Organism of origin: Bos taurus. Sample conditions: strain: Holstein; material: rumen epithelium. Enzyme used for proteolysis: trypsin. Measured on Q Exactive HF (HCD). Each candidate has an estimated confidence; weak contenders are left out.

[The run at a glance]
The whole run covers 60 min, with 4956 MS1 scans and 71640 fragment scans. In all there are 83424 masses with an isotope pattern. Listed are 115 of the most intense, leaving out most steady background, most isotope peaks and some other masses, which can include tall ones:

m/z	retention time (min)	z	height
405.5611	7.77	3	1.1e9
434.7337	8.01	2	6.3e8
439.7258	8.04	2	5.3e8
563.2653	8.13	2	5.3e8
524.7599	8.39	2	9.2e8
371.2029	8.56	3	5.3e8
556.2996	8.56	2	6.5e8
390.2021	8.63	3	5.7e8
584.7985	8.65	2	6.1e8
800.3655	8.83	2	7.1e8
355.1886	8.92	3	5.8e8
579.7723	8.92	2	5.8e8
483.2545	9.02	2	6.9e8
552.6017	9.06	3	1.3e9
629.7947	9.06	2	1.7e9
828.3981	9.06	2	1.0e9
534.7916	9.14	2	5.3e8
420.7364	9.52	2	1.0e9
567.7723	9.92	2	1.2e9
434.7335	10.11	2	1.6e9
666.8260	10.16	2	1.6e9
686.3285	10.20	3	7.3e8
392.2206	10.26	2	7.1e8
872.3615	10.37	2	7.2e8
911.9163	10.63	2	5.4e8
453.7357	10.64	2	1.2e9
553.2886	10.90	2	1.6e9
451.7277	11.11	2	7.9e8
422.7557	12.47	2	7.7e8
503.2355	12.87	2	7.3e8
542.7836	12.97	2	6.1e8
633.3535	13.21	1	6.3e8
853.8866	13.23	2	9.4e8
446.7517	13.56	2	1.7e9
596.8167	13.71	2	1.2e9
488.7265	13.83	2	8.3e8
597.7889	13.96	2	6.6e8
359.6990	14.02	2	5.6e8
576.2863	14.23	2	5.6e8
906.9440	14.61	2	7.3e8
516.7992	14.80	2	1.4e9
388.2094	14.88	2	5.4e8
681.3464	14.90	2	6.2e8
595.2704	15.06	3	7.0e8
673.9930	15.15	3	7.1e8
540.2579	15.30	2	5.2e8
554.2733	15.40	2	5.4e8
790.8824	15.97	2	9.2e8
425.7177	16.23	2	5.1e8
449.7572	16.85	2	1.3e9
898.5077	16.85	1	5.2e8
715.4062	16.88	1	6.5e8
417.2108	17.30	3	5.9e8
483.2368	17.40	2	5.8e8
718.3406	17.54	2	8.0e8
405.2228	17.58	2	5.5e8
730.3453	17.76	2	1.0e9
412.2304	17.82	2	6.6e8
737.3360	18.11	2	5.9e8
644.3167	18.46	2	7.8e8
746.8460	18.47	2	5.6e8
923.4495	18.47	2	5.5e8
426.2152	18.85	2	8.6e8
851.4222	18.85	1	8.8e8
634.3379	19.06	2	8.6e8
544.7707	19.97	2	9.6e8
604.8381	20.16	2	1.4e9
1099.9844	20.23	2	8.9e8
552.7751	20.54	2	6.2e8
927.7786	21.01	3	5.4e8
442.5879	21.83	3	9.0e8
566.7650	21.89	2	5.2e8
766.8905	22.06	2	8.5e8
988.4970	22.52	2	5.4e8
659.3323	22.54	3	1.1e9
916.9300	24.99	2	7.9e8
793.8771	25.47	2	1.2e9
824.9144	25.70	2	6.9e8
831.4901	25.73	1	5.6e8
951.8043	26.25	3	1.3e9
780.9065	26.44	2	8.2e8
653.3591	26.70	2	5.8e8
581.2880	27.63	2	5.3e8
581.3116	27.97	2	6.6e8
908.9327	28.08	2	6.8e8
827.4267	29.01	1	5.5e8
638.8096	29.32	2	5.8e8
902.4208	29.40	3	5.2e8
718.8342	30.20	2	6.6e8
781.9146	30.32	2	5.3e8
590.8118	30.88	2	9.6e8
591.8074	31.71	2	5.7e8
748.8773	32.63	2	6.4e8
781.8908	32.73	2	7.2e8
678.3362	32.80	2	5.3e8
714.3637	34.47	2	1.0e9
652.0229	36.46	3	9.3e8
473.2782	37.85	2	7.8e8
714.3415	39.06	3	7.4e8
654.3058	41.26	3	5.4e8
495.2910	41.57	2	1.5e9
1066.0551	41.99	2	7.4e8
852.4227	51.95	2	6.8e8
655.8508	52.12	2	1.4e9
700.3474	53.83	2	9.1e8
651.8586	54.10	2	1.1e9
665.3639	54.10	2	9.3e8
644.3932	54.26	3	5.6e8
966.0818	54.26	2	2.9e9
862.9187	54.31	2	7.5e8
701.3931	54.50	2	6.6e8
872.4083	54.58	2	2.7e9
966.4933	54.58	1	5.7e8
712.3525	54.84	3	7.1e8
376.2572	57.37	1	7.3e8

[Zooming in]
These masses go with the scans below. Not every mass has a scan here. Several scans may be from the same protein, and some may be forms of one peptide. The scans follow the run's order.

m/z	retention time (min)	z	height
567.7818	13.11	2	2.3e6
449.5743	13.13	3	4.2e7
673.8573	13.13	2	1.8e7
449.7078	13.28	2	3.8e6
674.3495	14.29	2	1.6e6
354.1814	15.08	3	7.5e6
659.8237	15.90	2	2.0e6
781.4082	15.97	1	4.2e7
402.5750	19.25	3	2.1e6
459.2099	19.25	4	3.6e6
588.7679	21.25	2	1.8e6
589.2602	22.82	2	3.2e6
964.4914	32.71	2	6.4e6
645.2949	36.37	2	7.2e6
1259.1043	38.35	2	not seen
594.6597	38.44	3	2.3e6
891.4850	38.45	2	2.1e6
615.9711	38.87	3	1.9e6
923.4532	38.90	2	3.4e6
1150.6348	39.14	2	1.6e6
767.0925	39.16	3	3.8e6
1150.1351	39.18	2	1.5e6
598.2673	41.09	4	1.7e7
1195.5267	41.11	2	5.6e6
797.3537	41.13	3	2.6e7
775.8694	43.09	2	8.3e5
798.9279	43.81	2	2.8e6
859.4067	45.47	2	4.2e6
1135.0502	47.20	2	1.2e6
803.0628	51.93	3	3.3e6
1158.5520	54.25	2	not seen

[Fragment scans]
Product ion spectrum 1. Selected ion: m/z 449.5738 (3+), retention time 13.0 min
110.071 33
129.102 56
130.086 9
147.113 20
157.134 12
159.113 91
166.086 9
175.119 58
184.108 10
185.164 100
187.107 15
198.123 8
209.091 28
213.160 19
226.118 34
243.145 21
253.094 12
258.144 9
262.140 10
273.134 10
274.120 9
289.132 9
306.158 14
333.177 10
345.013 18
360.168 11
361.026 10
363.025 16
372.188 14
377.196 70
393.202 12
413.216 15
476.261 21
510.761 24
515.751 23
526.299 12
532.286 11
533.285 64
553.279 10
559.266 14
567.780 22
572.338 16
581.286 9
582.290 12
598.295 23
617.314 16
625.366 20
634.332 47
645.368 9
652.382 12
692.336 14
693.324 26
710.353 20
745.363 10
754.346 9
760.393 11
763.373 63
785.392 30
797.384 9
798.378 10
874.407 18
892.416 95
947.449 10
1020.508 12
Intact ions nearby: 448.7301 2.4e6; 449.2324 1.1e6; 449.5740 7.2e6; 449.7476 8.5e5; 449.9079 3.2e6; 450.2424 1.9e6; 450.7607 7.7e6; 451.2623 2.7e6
Candidate peptides:
* LVNKEETGVAMR: very strong
From: Protein-glutamine gamma-glutamyltransferase 2 (TGM2, P51176)
Matched peaks: 185.164 [a(2)], 892.416 [y(8)], 377.196 [y(3)], 533.285 [y(5)], 763.373 [y(7)], 175.119 [y(1)], 634.332 [y(6)], 510.761 [y(9)^2], 567.780 [y(10)^2], 476.261 [y(4)], 243.145 [internal NK], 213.160 [b(2)], 874.407 [y(8)-18], 617.314 [y(11)^2], 306.158 [y(2)], 372.188 [internal NKE], 559.266 [y(10)-17^2], 1020.508 [y(9)], 360.168 [y(3)-17], 745.363 [y(7)-18], 289.132 [y(2)-17], 258.144 [internal KE]
Probable second peptide in the scan: LC[+57.0215]VLHEK, charge 2, m/z 449.74; its peaks: 147.113 [y(1)], 274.120 [b(2)], 413.216 [y(3)], 526.299 [y(4)], 625.366 [y(5)], 785.392 [y(6)]

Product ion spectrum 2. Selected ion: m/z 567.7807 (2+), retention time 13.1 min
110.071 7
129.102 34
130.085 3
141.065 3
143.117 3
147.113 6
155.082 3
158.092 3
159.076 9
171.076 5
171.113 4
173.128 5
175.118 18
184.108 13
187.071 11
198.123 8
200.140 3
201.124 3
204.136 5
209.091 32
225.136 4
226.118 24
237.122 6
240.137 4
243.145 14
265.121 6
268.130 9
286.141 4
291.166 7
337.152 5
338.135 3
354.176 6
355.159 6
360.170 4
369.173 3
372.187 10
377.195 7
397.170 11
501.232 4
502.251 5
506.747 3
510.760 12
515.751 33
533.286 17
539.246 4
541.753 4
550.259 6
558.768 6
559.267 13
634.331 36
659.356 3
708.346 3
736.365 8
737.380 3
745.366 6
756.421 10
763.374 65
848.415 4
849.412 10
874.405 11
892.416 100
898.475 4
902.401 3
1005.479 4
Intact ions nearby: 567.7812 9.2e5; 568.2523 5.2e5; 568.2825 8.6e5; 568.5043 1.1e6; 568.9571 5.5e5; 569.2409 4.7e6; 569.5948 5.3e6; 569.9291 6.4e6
Compared with scan 1, the neutral mass is about 212.15 Da lighter. The two peak together, so the shorter may have broken off the longer in the ion source. Shared peaks include that scan's y(1), y(3), y(5), y(6), y(7), y(8) and y(9)^2.
Candidate peptides:
* NKEETGVAMR: very strong
From: Protein-glutamine gamma-glutamyltransferase 2 (TGM2, P51176)
Matched peaks: 892.416 [y(8)], 763.374 [y(7)], 634.331 [y(6)], 226.118 [b(2)-17], 175.118 [y(1)], 533.286 [y(5)], 243.145 [b(2)], 559.267 [parent-17^2], 510.760 [y(9)^2], 874.405 [y(8)-18], 372.187 [b(3)], 159.076 [internal TG], 377.195 [y(3)], 745.366 [y(7)-18], 354.176 [b(3)-18], 355.159 [b(3)-17], 502.251 [y(9)-17^2], 225.136 [b(2)-18], 501.232 [b(4)], 360.170 [y(3)-17], 171.113 [internal VA], 141.065 [internal TG-18], 143.117 [internal VA-28], 158.092 [y(1)-17]

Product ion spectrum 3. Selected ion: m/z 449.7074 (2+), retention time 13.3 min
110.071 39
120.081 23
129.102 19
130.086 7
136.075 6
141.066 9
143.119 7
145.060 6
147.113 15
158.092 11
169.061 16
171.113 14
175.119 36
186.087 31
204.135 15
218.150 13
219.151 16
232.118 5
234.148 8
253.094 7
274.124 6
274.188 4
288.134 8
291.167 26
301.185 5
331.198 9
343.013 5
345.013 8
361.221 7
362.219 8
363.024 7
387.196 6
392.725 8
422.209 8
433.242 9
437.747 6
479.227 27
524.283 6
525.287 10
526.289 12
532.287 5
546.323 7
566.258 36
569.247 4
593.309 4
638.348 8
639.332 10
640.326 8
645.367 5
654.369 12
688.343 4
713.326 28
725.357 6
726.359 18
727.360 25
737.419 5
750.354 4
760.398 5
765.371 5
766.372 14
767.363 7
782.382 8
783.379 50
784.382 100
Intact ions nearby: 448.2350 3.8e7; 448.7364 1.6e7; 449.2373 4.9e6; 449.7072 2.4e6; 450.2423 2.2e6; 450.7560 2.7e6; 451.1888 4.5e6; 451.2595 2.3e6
Candidate peptides:
* ANFSGMSGK: very strong
From: Uncharacterized protein (LOC281376, F1MG91)
Matched peaks: 566.258 [y(6)], 186.087 [b(2)], 713.326 [y(7)], 479.227 [y(5)], 291.167 [y(3)], 120.081 [immonium F], 129.102 [y(1)-18], 169.061 [b(2)-17], 147.113 [y(1)], 204.135 [y(2)], 158.092 [a(2)], 422.209 [y(4)], 130.086 [y(1)-17]

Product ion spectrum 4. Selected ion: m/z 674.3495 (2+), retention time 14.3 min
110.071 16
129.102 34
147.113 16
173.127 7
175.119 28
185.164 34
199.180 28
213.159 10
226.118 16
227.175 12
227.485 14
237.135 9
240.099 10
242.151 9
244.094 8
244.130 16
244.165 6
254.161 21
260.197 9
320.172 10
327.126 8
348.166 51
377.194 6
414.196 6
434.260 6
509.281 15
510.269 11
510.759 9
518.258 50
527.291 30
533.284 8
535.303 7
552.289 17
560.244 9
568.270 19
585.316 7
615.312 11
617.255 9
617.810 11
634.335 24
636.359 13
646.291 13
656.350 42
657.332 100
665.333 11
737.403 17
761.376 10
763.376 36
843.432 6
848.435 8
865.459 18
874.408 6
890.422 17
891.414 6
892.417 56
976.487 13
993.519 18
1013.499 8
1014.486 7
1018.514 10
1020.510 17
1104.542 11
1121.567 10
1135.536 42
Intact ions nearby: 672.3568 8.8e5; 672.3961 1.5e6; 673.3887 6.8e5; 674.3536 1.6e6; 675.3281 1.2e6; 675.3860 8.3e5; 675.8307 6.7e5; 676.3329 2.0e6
Compared with scan 1, this peptide measures about 0.98 Da heavier. Recurring here: that scan's y(1), y(3), y(5), y(6), y(7), y(8), y(9) and y(9)^2. Shifted by that mass, divided by the ion's charge: that scan's y(10)^2 to 568.270, y(11)^2 to 617.810.
Candidate peptides:
* LVN[+0.9840]KEETGVAMR: very strong
From: Protein-glutamine gamma-glutamyltransferase 2 (TGM2, P51176)
Matched peaks: 892.417 [y(8)], 1135.536 [y(10)], 763.376 [y(7)], 185.164 [a(2)], 175.119 [y(1)], 634.335 [y(6)], 568.270 [y(10)^2], 1020.510 [y(9)], 665.333 [parent-18^2], 617.810 [y(11)^2], 213.159 [b(2)], 510.759 [y(9)^2], 533.284 [y(5)], 585.316 [b(5)], 874.408 [y(8)-18], 377.194 [y(3)]

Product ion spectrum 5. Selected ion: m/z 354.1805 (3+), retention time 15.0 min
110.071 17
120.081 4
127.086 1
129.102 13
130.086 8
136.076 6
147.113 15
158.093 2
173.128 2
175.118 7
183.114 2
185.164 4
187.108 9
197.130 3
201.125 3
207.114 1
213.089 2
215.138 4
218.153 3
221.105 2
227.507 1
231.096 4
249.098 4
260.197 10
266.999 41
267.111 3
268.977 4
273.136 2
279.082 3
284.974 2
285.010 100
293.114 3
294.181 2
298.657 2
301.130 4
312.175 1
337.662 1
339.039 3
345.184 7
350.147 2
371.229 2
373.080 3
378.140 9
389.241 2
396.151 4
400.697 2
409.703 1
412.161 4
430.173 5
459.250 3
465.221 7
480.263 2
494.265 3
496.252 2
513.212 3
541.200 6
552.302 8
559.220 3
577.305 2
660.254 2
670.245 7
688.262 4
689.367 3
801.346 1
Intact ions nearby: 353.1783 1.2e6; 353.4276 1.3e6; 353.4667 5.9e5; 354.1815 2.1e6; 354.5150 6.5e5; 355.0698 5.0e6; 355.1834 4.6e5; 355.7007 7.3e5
Candidate peptides:
* LEEHYELK: very strong
From: Uncharacterized protein (LOC281376, F1MG91)
Matched peaks: 110.071 [immonium H], 147.113 [y(1)], 129.102 [y(1)-18], 260.197 [y(2)], 378.140 [internal EEH-18], 130.086 [y(1)-17], 552.302 [y(4)], 465.221 [y(7)-18^2], 345.184 [y(5)^2], 136.076 [immonium Y], 430.173 [internal EHY], 215.138 [a(2)], 412.161 [internal EHY-18], 396.151 [internal EEH], 689.367 [y(5)], 371.229 [y(3)-18], 400.697 [y(6)-18^2], 389.241 [y(3)], 801.346 [b(6)], 409.703 [y(6)^2]

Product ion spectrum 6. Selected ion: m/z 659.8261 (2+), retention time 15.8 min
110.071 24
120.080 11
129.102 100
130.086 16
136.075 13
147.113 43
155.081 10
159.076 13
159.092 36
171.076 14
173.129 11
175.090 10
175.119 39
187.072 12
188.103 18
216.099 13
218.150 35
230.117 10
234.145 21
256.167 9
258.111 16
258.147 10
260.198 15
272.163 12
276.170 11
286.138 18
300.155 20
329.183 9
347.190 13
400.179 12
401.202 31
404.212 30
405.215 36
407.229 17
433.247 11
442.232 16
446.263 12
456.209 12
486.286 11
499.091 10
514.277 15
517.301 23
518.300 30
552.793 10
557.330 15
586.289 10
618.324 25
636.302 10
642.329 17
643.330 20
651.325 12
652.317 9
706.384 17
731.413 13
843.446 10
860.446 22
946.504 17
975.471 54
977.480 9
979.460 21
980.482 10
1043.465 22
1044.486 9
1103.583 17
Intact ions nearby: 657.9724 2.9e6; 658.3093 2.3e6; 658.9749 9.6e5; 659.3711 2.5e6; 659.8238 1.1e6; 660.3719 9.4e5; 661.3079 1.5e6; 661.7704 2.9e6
Candidate peptides:
* FKEEYM[+15.9949]QLSK: moderate
From: Uncharacterized protein (LOC281376, F1MG91), if the peptide is right
Matched peaks: 129.102 [y(1)-18], 147.113 [y(1)], 405.215 [b(3)], 1043.465 [y(8)], 234.145 [y(2)], 130.086 [y(1)-17], 136.075 [immonium Y], 276.170 [b(2)], 120.080 [immonium F], 586.289 [y(9)^2]

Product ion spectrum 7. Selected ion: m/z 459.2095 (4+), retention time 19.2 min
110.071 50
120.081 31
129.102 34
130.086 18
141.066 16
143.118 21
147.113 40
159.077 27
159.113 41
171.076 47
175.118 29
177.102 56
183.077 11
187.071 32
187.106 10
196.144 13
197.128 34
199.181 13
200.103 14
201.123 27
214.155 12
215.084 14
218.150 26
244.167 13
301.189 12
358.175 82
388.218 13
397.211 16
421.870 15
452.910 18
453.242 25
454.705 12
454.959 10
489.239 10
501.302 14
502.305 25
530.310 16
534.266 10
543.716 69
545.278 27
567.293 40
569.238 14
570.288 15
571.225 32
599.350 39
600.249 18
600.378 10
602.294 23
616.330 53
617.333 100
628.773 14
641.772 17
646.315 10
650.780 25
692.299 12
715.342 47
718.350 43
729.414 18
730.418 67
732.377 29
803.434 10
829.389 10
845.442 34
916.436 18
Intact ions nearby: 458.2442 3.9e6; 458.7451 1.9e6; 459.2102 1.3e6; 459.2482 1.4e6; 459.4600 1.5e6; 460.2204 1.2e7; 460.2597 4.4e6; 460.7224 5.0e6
Candidate peptides:
* C[+39.9949]VGRDDREDITHSYK: very weak
From: Protein-glutamine gamma-glutamyltransferase 2 (TGM2, P51176), if the peptide is right
Matched peaks: 543.716 [b(9)^2], 110.071 [immonium H], 147.113 [y(1)], 129.102 [y(1)-18], 571.225 [b(5)], 650.780 [b(11)^2], 130.086 [y(1)-17], 600.249 [b(10)^2], 641.772 [b(11)-18^2], 397.211 [y(3)], 421.870 [y(10)^3], 215.084 [a(2)], 454.705 [parent-18^4], 534.266 [y(4)], 454.959 [parent-17^4]

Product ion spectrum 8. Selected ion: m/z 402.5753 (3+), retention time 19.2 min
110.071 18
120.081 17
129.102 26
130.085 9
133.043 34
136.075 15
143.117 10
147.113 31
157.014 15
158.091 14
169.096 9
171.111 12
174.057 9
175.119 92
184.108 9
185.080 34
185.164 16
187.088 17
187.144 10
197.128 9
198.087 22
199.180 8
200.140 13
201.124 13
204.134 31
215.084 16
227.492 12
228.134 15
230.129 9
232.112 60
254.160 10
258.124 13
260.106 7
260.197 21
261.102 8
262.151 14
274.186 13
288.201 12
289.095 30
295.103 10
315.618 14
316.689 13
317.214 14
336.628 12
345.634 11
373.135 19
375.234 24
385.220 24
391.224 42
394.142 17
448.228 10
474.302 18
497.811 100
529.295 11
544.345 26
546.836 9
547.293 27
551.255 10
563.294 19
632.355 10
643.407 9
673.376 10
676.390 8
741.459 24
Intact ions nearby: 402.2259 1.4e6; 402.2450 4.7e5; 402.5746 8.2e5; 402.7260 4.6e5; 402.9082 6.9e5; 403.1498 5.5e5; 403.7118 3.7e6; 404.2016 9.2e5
Candidate peptides:
* NPPRPVAVLSR: very strong
From: Claudin (CLDN17, A0AAA9SWH8)
Matched peaks: 497.811 [y(9)^2], 175.119 [y(1)], 375.234 [y(3)], 741.459 [y(7)], 474.302 [y(4)], 158.091 [y(1)-17], 262.151 [y(2)], 448.228 [b(4)-17], 184.108 [a(2)]

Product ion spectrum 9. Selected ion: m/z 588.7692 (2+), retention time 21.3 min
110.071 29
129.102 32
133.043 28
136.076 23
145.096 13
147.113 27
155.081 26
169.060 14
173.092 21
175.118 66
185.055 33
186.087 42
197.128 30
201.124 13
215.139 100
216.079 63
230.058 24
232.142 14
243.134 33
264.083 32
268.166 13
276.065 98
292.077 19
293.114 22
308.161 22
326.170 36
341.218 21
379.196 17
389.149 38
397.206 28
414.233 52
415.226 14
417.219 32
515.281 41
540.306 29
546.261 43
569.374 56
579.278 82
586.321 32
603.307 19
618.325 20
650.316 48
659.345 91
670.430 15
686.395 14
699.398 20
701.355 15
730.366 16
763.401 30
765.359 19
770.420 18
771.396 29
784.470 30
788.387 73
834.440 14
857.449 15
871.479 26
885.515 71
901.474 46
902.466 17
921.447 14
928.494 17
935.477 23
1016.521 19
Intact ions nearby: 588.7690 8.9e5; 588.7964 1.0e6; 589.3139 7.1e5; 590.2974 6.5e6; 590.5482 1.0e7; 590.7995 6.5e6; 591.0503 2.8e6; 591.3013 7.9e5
Candidate peptides:
* C[+57.0215]DLELEANGR: very strong
From: Protein-glutamine gamma-glutamyltransferase 2 (TGM2, P51176)
Matched peaks: 276.065 [b(2)], 659.345 [y(6)], 788.387 [y(7)], 175.118 [y(1)], 901.474 [y(8)], 546.261 [y(5)], 389.149 [b(3)], 417.219 [y(4)], 133.043 [a(1)], 232.142 [y(2)]

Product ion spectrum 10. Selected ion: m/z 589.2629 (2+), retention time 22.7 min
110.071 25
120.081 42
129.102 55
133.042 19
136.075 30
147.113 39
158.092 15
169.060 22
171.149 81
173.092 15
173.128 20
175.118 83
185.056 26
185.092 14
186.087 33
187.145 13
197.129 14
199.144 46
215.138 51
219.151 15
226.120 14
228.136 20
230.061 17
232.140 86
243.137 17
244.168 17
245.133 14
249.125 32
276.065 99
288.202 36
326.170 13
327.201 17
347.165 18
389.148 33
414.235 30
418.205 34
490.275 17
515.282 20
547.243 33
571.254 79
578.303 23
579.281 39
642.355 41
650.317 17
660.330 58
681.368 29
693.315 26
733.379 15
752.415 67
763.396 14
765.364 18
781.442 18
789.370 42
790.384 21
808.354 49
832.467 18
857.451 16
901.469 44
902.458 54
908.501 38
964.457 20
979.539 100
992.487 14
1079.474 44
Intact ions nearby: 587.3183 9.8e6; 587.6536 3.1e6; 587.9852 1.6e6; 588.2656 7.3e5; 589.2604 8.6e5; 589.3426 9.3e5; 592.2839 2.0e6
Relative to scan 9, the neutral mass is about 0.99 Da heavier. The peaks in common include that scan's b(2), b(3), y(1) and y(2). Moved by the same mass: that scan's y(4) to 418.205, y(5) to 547.243, y(6) to 660.330, y(7) to 789.370, y(8) to 902.458.
Candidate peptides:
* C[+57.0215]DLELEAN[+0.9840]GR: very strong
From: Protein-glutamine gamma-glutamyltransferase 2 (TGM2, P51176)
Matched peaks: 276.065 [b(2)], 232.140 [y(2)], 175.118 [y(1)], 660.330 [y(6)], 902.458 [y(8)], 789.370 [y(7)], 418.205 [y(4)], 547.243 [y(5)], 389.148 [b(3)], 133.042 [a(1)], 347.165 [y(3)], 158.092 [y(1)-17]

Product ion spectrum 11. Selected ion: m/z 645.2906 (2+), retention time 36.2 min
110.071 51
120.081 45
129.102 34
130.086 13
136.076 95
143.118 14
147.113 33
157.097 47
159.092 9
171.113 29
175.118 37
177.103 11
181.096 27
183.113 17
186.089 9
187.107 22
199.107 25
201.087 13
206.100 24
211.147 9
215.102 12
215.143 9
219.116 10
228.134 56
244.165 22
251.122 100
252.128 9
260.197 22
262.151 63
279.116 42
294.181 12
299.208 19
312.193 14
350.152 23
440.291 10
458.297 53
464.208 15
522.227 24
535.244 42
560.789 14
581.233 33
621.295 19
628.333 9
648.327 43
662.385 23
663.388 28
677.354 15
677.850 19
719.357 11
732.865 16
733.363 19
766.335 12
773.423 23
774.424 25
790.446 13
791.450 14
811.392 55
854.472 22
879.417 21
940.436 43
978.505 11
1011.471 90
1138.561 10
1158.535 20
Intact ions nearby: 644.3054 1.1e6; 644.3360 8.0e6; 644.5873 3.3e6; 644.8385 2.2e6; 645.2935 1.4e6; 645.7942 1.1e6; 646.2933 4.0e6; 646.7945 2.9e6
Candidate peptides:
* MFAEYLASDSR: very strong
From: Coatomer subunit epsilon (COPE, Q28104)
Matched peaks: 251.122 [a(2)], 136.076 [immonium Y], 1011.471 [y(9)], 262.151 [y(2)], 811.392 [y(7)], 120.081 [immonium F], 648.327 [y(6)], 940.436 [y(8)], 279.116 [b(2)], 535.244 [y(5)], 175.118 [y(1)], 350.152 [b(3)], 1158.535 [y(10)], 464.208 [y(4)], 201.087 [internal AE]

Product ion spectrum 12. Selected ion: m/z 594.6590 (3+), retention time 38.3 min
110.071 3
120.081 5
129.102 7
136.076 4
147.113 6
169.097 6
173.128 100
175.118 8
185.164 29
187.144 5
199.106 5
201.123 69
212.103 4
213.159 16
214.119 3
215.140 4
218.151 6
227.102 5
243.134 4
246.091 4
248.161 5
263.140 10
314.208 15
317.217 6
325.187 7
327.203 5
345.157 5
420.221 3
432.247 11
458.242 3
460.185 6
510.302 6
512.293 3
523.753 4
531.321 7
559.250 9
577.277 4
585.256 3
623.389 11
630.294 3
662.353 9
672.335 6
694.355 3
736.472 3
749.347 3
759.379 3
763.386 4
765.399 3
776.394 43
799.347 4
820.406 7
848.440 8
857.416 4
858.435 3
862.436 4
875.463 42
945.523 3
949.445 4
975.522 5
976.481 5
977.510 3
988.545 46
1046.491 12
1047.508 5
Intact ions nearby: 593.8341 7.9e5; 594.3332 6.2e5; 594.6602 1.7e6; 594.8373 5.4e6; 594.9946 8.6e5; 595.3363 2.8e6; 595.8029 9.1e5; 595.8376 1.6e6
Candidate peptides:
* GKIPNLLPEGSVDVDTK: strong
From: Uncharacterized protein (LOC281376, F1MG91)
Matched peaks: 1046.491 [y(10)], 623.389 [b(6)], 129.102 [y(1)-18], 820.406 [y(8)], 147.113 [y(1)], 169.097 [b(2)-17], 510.302 [b(5)], 248.161 [y(2)], 523.753 [y(10)^2], 577.277 [y(5)], 949.445 [y(9)], 763.386 [y(7)], 736.472 [b(7)]
Probable second peptide in the scan: TVIVNMVDVAK, charge 2, m/z 594.84; its peaks: 201.123 [b(2)], 218.151 [y(2)], 314.208 [b(3)], 317.217 [y(3)], 432.247 [y(4)], 662.353 [y(6)], 776.394 [y(7)], 875.463 [y(8)], 988.545 [y(9)]

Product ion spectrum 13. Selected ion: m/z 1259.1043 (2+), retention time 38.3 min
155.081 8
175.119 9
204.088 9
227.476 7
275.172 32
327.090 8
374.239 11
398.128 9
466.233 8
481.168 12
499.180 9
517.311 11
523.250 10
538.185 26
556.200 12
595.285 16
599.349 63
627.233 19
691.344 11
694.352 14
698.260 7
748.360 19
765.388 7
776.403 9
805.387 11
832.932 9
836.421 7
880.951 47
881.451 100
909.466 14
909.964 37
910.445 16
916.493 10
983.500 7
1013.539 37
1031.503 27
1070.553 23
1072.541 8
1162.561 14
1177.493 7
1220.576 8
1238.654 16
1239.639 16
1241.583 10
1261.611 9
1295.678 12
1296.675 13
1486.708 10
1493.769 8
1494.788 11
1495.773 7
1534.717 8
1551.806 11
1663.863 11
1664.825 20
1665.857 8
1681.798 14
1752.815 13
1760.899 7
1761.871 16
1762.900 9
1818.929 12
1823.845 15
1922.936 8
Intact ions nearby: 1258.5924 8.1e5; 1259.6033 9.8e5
Candidate peptides:
* LASGEHVAAFC[+57.0215]LTEPASGSDAASIR: strong
From: Complex I assembly factor ACAD9, mitochondrial (ACAD9, A0A3Q1MP25)
Matched peaks: 1031.503 [y(11)], 595.285 [b(6)], 1823.845 [y(18)], 1681.798 [y(16)], 694.352 [b(7)], 1752.815 [y(17)], 517.311 [y(5)], 1486.708 [b(14)], 175.119 [y(1)], 776.403 [y(8)], 1261.611 [y(13)], 1534.717 [y(15)], 1922.936 [y(19)], 836.421 [b(9)], 765.388 [b(8)], 983.500 [b(10)]

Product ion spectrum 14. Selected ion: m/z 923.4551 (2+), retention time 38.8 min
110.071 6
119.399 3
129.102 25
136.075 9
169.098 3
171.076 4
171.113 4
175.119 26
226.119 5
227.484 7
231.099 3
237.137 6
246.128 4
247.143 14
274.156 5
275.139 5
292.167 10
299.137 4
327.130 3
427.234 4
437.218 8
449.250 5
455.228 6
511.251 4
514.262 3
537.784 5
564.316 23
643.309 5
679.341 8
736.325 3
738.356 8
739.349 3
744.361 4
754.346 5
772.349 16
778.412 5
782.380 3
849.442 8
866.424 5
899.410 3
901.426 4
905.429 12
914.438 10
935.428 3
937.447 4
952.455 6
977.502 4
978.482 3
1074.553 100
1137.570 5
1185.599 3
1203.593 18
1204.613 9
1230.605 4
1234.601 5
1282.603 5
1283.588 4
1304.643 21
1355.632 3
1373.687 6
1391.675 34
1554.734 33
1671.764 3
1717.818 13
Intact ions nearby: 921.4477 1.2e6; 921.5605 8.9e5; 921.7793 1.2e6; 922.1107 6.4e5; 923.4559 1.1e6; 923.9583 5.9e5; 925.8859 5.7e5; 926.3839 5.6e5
Candidate peptides:
* KYYSTEPQAVDFLER: very strong
From: Uncharacterized protein (LOC281376, F1MG91)
Matched peaks: 1074.553 [y(9)], 1391.675 [y(12)], 1554.734 [y(13)], 175.119 [y(1)], 564.316 [y(4)], 1304.643 [y(11)], 1203.593 [y(10)], 772.349 [b(6)], 1717.818 [y(14)], 292.167 [b(2)], 914.438 [parent-18^2], 136.075 [immonium Y], 679.341 [y(5)], 849.442 [y(7)], 437.218 [b(3)-18], 455.228 [b(3)], 1373.687 [y(12)-18], 226.119 [internal PQ], 778.412 [y(6)], 275.139 [b(2)-17], 537.784 [y(9)^2], 754.346 [b(6)-18], 643.309 [b(5)], 1282.603 [b(11)], 274.156 [b(2)-18], 171.113 [internal AV], 977.502 [y(8)], 427.234 [a(3)], 299.137 [internal YY-28], 511.251 [internal PQAVD], 327.130 [internal YY], 1671.764 [b(14)], 231.099 [internal TE], 1185.599 [y(10)-18]

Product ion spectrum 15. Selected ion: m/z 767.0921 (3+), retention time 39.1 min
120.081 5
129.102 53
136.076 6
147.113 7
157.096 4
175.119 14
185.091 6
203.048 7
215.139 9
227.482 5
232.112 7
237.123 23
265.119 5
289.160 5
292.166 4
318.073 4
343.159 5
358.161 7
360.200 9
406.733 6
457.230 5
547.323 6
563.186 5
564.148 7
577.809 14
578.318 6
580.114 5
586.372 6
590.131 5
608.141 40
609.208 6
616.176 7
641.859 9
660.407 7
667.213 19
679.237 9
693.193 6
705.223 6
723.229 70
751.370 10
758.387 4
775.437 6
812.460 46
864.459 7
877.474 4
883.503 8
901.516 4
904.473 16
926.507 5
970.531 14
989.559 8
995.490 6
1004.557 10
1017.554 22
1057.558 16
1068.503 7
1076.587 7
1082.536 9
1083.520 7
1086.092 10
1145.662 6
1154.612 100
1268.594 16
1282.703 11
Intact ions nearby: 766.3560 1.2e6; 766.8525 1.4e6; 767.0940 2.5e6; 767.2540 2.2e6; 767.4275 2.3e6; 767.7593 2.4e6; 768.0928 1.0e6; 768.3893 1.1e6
Candidate peptides:
* KYGVVLDEIKPSSAPELQAVR: very strong
From: Coatomer subunit epsilon (COPE, Q28104)
Matched peaks: 1154.612 [y(11)], 129.102 [internal GV-28], 812.460 [y(7)], 1017.554 [b(9)], 904.473 [b(8)], 1057.558 [y(10)], 577.809 [y(11)^2], 175.119 [y(1)], 970.531 [y(9)], 1282.703 [y(12)], 1004.557 [y(19)^2], 1086.092 [y(20)^2], 641.859 [y(12)^2], 883.503 [y(8)], 989.559 [a(9)], 358.161 [internal LDE], 660.407 [b(6)], 547.323 [b(5)], 185.091 [internal PS], 775.437 [b(7)], 586.372 [y(5)], 1145.662 [b(10)], 406.733 [y(7)^2], 136.076 [immonium Y], 457.230 [internal VLDE], 926.507 [y(17)^2], 343.159 [internal PSSA], 157.096 [internal GV], 292.166 [b(2)]

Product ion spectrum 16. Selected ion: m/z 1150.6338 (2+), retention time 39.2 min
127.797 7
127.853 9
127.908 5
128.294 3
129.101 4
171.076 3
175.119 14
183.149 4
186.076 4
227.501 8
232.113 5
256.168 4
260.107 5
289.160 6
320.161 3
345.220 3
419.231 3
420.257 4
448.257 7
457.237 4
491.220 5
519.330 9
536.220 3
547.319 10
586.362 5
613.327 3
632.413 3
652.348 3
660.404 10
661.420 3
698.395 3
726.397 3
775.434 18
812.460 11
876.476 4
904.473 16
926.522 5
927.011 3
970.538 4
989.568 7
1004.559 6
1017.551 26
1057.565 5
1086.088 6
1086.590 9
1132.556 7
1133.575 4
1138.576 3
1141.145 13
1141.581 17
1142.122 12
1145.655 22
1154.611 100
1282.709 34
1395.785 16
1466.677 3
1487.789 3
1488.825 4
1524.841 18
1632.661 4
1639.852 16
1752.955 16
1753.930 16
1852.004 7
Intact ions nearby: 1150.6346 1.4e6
Candidate peptides:
* KYGVVLDEIKPSSAPELQAVR as its M+1 isotope: very strong
From: Coatomer subunit epsilon (COPE, Q28104)
Matched peaks: 1154.611 [y(11)], 1282.709 [y(12)], 1017.551 [b(9)], 1145.655 [b(10)], 775.434 [b(7)], 1524.841 [y(14)], 1395.785 [y(13)], 904.473 [b(8)], 1639.852 [y(15)], 1752.955 [y(16)], 175.119 [y(1)], 1141.145 [parent-18^2], 812.460 [y(7)], 547.319 [b(5)], 660.404 [b(6)], 1086.590 [y(20)^2 13C], 519.330 [a(5)], 989.568 [a(9)], 1852.004 [y(17)], 448.257 [b(4)], 1004.559 [y(19)^2], 1086.088 [y(20)^2], 926.522 [y(17)^2], 586.362 [y(5)], 1057.565 [y(10)], 420.257 [a(4)], 876.476 [a(8)], 970.538 [y(9)], 632.413 [a(6)], 320.161 [internal YGV], 698.395 [y(13)^2], 1487.789 [b(14)], 345.220 [y(3)]

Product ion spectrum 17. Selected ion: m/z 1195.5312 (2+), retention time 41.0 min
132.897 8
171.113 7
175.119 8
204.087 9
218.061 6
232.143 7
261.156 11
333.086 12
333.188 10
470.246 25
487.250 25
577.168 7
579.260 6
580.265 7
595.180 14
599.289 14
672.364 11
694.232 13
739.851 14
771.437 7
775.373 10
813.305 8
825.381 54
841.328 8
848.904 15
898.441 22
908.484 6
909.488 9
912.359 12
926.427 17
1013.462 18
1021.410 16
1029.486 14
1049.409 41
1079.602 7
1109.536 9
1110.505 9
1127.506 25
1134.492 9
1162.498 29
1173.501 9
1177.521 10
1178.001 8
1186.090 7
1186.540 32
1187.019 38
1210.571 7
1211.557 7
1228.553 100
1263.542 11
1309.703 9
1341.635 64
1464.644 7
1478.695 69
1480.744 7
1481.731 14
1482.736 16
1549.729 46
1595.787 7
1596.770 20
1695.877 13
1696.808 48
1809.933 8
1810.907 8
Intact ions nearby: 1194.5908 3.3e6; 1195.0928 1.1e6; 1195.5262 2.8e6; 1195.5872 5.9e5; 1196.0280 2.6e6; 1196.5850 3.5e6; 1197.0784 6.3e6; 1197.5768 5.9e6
Candidate peptides:
* GC[+57.0215]DFDVFAHITNSTPEEHTGR: very strong
From: Protein-glutamine gamma-glutamyltransferase 2 (TGM2, P51176)
Matched peaks: 1228.553 [y(11)], 1478.695 [y(13)], 1341.635 [y(12)], 825.381 [y(7)], 1696.808 [y(15)], 1549.729 [y(14)], 1049.409 [b(9)], 1187.019 [parent-17^2], 1162.498 [b(10)], 470.246 [y(4)], 1127.506 [y(10)], 898.441 [y(16)^2], 1013.462 [y(9)], 926.427 [y(8)], 848.904 [y(15)^2], 1029.486 [y(18)^2], 599.289 [y(5)], 739.851 [y(13)^2], 595.180 [b(5)], 912.359 [b(8)], 333.086 [b(3)], 1263.542 [b(11)], 775.373 [y(14)^2], 333.188 [y(3)], 175.119 [y(1)], 232.143 [y(2)], 577.168 [b(5)-18], 218.061 [b(2)]

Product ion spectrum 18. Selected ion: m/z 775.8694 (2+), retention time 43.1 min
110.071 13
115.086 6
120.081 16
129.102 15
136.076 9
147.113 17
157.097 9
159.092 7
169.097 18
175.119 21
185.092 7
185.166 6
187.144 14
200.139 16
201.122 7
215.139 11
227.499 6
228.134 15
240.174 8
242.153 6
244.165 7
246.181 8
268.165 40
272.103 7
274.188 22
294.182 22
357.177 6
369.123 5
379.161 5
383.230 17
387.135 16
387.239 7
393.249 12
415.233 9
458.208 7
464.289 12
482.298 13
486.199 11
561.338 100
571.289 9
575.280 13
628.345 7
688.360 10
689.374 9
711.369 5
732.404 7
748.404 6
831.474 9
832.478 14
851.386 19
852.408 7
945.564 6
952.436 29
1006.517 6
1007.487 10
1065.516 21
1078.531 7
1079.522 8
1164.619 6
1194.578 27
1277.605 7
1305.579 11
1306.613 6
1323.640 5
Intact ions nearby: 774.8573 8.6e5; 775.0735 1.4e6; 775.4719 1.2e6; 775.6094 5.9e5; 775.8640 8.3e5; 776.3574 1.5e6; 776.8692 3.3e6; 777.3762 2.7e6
Candidate peptides:
* C[+39.9949]KDVLTGEEFDVR: weak
From: Glycerol-3-phosphate dehydrogenase, mitochondrial (GPD2, A6QLU1), if the peptide is right
Matched peaks: 952.436 [y(8)], 274.188 [y(2)], 1065.516 [y(9)], 175.119 [y(1)], 851.386 [y(7)], 120.081 [immonium F], 387.135 [b(3)], 486.199 [b(4)], 458.208 [a(4)], 272.103 [b(2)], 369.123 [b(3)-18]

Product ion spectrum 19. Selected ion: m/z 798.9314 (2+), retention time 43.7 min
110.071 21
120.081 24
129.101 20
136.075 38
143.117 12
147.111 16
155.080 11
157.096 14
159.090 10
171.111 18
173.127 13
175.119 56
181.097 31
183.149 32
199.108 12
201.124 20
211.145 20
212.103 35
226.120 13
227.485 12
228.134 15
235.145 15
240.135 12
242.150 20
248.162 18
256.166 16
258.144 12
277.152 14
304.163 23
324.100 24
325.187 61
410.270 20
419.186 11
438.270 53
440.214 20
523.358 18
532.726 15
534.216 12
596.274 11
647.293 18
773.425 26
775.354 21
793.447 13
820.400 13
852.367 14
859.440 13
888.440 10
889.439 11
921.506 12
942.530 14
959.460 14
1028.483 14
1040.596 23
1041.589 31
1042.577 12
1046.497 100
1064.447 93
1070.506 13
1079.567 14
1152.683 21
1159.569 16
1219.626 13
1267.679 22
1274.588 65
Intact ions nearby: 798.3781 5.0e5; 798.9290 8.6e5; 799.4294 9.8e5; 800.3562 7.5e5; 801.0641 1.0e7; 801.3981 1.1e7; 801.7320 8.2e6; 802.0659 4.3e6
Compared with scan 12, this peptide measures about 185.11 Da lighter. Shared peaks include that scan's y(1), y(2), y(8) and y(10). Moved by the same mass: that scan's b(5) to 325.187 (b(3) here), b(6) to 438.270 (b(4) here).
Candidate peptides:
* IPNLLPEGSVDVDTK: very strong
From: Uncharacterized protein (LOC281376, F1MG91)
Matched peaks: 1046.497 [y(10)], 325.187 [b(3)], 438.270 [b(4)], 183.149 [a(2)], 211.145 [b(2)], 129.101 [y(1)-18], 248.162 [y(2)], 147.111 [y(1)], 1159.569 [y(11)], 1028.483 [y(10)-18], 820.400 [y(8)], 921.506 [b(9)]

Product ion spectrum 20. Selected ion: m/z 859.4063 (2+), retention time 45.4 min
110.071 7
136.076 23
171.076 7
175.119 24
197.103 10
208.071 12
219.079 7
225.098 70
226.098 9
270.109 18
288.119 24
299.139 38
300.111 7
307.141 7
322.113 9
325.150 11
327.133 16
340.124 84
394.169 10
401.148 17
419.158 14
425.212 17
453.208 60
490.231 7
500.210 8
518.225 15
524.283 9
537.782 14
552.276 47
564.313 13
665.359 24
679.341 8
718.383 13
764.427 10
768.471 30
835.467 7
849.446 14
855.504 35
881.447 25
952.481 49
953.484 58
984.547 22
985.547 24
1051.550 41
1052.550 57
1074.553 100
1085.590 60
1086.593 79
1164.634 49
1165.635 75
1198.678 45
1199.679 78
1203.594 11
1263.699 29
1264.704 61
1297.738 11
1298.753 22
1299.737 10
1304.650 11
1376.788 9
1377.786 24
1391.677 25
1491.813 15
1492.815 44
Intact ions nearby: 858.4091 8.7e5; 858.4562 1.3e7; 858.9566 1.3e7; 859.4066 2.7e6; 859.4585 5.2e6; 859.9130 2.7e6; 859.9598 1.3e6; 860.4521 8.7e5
Compared with scan 14, the neutral mass is about 128.10 Da lighter. Shared peaks include scan 14's y(4), y(5), y(7), y(9), y(9)^2, y(10), y(11) and y(12). Shifted by that mass: scan 14's b(3) to 327.133 (b(2) here).
Candidate peptides:
* YYSTEPQAVDFLER: very strong
From: Uncharacterized protein (LOC281376, F1MG91)
Matched peaks: 1074.553 [y(9)], 299.139 [a(2)], 1391.677 [y(12)], 175.119 [y(1)], 136.076 [immonium Y], 327.133 [b(2)], 537.782 [y(9)^2], 849.446 [y(7)], 564.313 [y(4)], 1304.650 [y(11)], 1203.594 [y(10)], 679.341 [y(5)]

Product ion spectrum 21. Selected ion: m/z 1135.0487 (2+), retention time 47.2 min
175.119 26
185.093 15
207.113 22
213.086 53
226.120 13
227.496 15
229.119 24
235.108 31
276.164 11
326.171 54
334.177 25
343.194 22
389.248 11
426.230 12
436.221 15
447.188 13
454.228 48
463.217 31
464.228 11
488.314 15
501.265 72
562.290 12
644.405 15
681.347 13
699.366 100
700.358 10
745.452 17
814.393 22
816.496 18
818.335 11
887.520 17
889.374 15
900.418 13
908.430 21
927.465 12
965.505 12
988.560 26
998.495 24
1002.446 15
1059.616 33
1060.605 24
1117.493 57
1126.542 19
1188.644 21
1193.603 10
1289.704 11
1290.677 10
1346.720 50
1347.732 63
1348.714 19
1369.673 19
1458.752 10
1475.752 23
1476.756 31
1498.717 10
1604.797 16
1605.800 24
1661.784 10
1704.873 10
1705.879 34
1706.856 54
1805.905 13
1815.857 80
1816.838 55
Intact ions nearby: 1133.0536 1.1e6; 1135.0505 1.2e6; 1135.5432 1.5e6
Candidate peptides:
* PDLQPGYEGWQALDPTPQEK: very strong
From: Protein-glutamine gamma-glutamyltransferase 2 (TGM2, P51176)
Matched peaks: 699.366 [y(6)], 1815.857 [y(16)], 501.265 [y(4)], 326.171 [b(3)], 213.086 [b(2)], 454.228 [b(4)], 814.393 [y(7)], 908.430 [y(16)^2], 1369.673 [y(12)], 185.093 [a(2)], 436.221 [b(4)-18], 447.188 [internal PGYE], 1498.717 [y(13)], 1661.784 [y(14)]

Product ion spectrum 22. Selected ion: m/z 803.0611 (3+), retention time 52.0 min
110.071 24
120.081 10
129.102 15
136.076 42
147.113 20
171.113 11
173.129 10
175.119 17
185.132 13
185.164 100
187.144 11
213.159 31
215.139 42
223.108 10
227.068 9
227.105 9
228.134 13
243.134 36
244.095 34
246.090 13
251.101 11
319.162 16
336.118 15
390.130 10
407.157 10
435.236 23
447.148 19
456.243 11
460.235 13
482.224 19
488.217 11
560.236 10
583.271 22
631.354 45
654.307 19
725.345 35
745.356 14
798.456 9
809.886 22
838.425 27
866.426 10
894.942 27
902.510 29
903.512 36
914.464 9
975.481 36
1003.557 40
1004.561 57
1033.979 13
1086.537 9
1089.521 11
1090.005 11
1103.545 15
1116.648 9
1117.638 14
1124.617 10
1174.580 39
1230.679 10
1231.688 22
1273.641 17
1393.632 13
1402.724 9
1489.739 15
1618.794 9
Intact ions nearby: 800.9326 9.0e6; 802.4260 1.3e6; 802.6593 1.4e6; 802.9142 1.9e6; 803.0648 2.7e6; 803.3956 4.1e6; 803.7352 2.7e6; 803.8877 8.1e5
Candidate peptides:
* LVQDYGLESEVAQHLAATYGDK: very strong
From: Glycerol-3-phosphate dehydrogenase, mitochondrial (GPD2, A6QLU1)
Matched peaks: 185.164 [a(2)], 136.076 [immonium Y], 215.139 [internal LE-28], 1174.580 [y(11)], 243.134 [internal LE], 975.481 [y(9)], 725.345 [y(7)], 213.159 [b(2)], 838.425 [y(8)], 894.942 [y(17)^2], 110.071 [immonium H], 583.271 [y(5)], 809.886 [y(15)^2], 147.113 [y(1)], 482.224 [y(4)], 654.307 [y(6)], 1273.641 [y(12)], 319.162 [y(3)], 129.102 [y(1)-18], 1489.739 [y(14)], 336.118 [internal DYG], 1103.545 [y(10)], 745.356 [y(14)^2], 228.134 [internal VQ], 1033.979 [y(19)^2], 1089.521 [y(20)-17^2], 456.243 [b(4)], 171.113 [internal GL], 866.426 [y(16)^2], 407.157 [internal QDY], 1086.537 [y(10)-17], 1618.794 [y(15)]

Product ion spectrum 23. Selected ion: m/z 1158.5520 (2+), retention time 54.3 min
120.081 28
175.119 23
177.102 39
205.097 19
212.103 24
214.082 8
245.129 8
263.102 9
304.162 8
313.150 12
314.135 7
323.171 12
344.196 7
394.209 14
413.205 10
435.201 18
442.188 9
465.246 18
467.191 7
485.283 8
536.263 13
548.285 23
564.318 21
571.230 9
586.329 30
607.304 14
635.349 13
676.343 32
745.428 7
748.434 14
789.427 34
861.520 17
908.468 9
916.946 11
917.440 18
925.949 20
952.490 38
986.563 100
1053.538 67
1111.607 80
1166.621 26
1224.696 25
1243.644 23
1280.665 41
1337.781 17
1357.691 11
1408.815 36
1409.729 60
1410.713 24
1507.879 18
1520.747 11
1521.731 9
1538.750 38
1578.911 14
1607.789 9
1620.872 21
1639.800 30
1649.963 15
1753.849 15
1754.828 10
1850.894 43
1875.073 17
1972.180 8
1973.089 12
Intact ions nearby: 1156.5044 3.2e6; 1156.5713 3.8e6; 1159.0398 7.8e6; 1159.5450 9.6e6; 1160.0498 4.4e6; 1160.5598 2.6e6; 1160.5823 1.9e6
Candidate peptides:
* FPVFSMSYNPAENAVLLC[+57.0215]TR: strong
From: Coatomer subunit alpha (COPA, Q27954)
Matched peaks: 120.081 [immonium F], 175.119 [y(1)], 1243.644 [y(11)], 1357.691 [y(12)], 1520.747 [y(13)], 1607.789 [y(14)], 245.129 [b(2)], 344.196 [b(3)]

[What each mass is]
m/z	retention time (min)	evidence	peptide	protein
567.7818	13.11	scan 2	NKEETGVAMR	TGM2
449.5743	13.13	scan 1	LVNKEETGVAMR	TGM2
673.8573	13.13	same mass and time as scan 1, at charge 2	LVNKEETGVAMR	TGM2
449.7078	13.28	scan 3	ANFSGMSGK	Uncharacterized protein (F1MG91)
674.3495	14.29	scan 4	LVN[+0.9840]KEETGVAMR	TGM2
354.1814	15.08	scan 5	LEEHYELK	Uncharacterized protein (F1MG91)
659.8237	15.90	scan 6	FKEEYM[+15.9949]QLSK (uncertain)	Uncharacterized protein (F1MG91), if the peptide is right
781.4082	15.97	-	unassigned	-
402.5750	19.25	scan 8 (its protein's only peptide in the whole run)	NPPRPVAVLSR	CLDN17 (rests on one peptide)
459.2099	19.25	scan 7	C[+39.9949]VGRDDREDITHSYK (only a guess)	TGM2, if the peptide is right
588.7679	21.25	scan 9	C[+57.0215]DLELEANGR	TGM2
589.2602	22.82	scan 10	C[+57.0215]DLELEAN[+0.9840]GR	TGM2
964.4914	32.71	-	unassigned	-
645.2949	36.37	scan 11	MFAEYLASDSR	COPE
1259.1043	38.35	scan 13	LASGEHVAAFC[+57.0215]LTEPASGSDAASIR	ACAD9
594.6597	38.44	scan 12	GKIPNLLPEGSVDVDTK	Uncharacterized protein (F1MG91)
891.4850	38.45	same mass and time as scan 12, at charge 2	GKIPNLLPEGSVDVDTK	Uncharacterized protein (F1MG91)
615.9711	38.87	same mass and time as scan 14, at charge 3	KYYSTEPQAVDFLER	Uncharacterized protein (F1MG91)
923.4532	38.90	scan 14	KYYSTEPQAVDFLER	Uncharacterized protein (F1MG91)
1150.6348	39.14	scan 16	KYGVVLDEIKPSSAPELQAVR as its M+1 isotope	COPE
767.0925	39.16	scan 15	KYGVVLDEIKPSSAPELQAVR	COPE
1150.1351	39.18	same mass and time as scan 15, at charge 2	KYGVVLDEIKPSSAPELQAVR	COPE
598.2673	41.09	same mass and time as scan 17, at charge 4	GC[+57.0215]DFDVFAHITNSTPEEHTGR	TGM2
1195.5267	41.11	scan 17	GC[+57.0215]DFDVFAHITNSTPEEHTGR	TGM2
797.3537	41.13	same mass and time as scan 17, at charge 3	GC[+57.0215]DFDVFAHITNSTPEEHTGR	TGM2
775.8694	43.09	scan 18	C[+39.9949]KDVLTGEEFDVR (only a guess)	GPD2, if the peptide is right
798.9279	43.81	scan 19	IPNLLPEGSVDVDTK	Uncharacterized protein (F1MG91)
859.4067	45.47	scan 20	YYSTEPQAVDFLER	Uncharacterized protein (F1MG91)
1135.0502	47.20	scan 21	PDLQPGYEGWQALDPTPQEK	TGM2
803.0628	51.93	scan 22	LVQDYGLESEVAQHLAATYGDK	GPD2
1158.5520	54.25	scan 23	FPVFSMSYNPAENAVLLC[+57.0215]TR	COPA

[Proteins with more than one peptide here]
- Scans 1, 2, 4, 9, 10, 17 and 21: 5 peptides of Protein-glutamine gamma-glutamyltransferase 2 (TGM2, P51176). These scans cover residues 10-19, 345-364, 465-476 and 486-506 of its 687 residues. Scan 7 may belong here too.
- Scans 3, 5, 12, 14, 19 and 20: 6 peptides of Uncharacterized protein (LOC281376, F1MG91). These scans cover residues 148-162, 180-196, 315-322 and 339-347 of its 416 residues. Scan 6 may belong here too.
- Scans 11, 15 and 16: 2 peptides of Coatomer subunit epsilon (COPE, Q28104). These scans cover residues 65-96 of its 308 residues.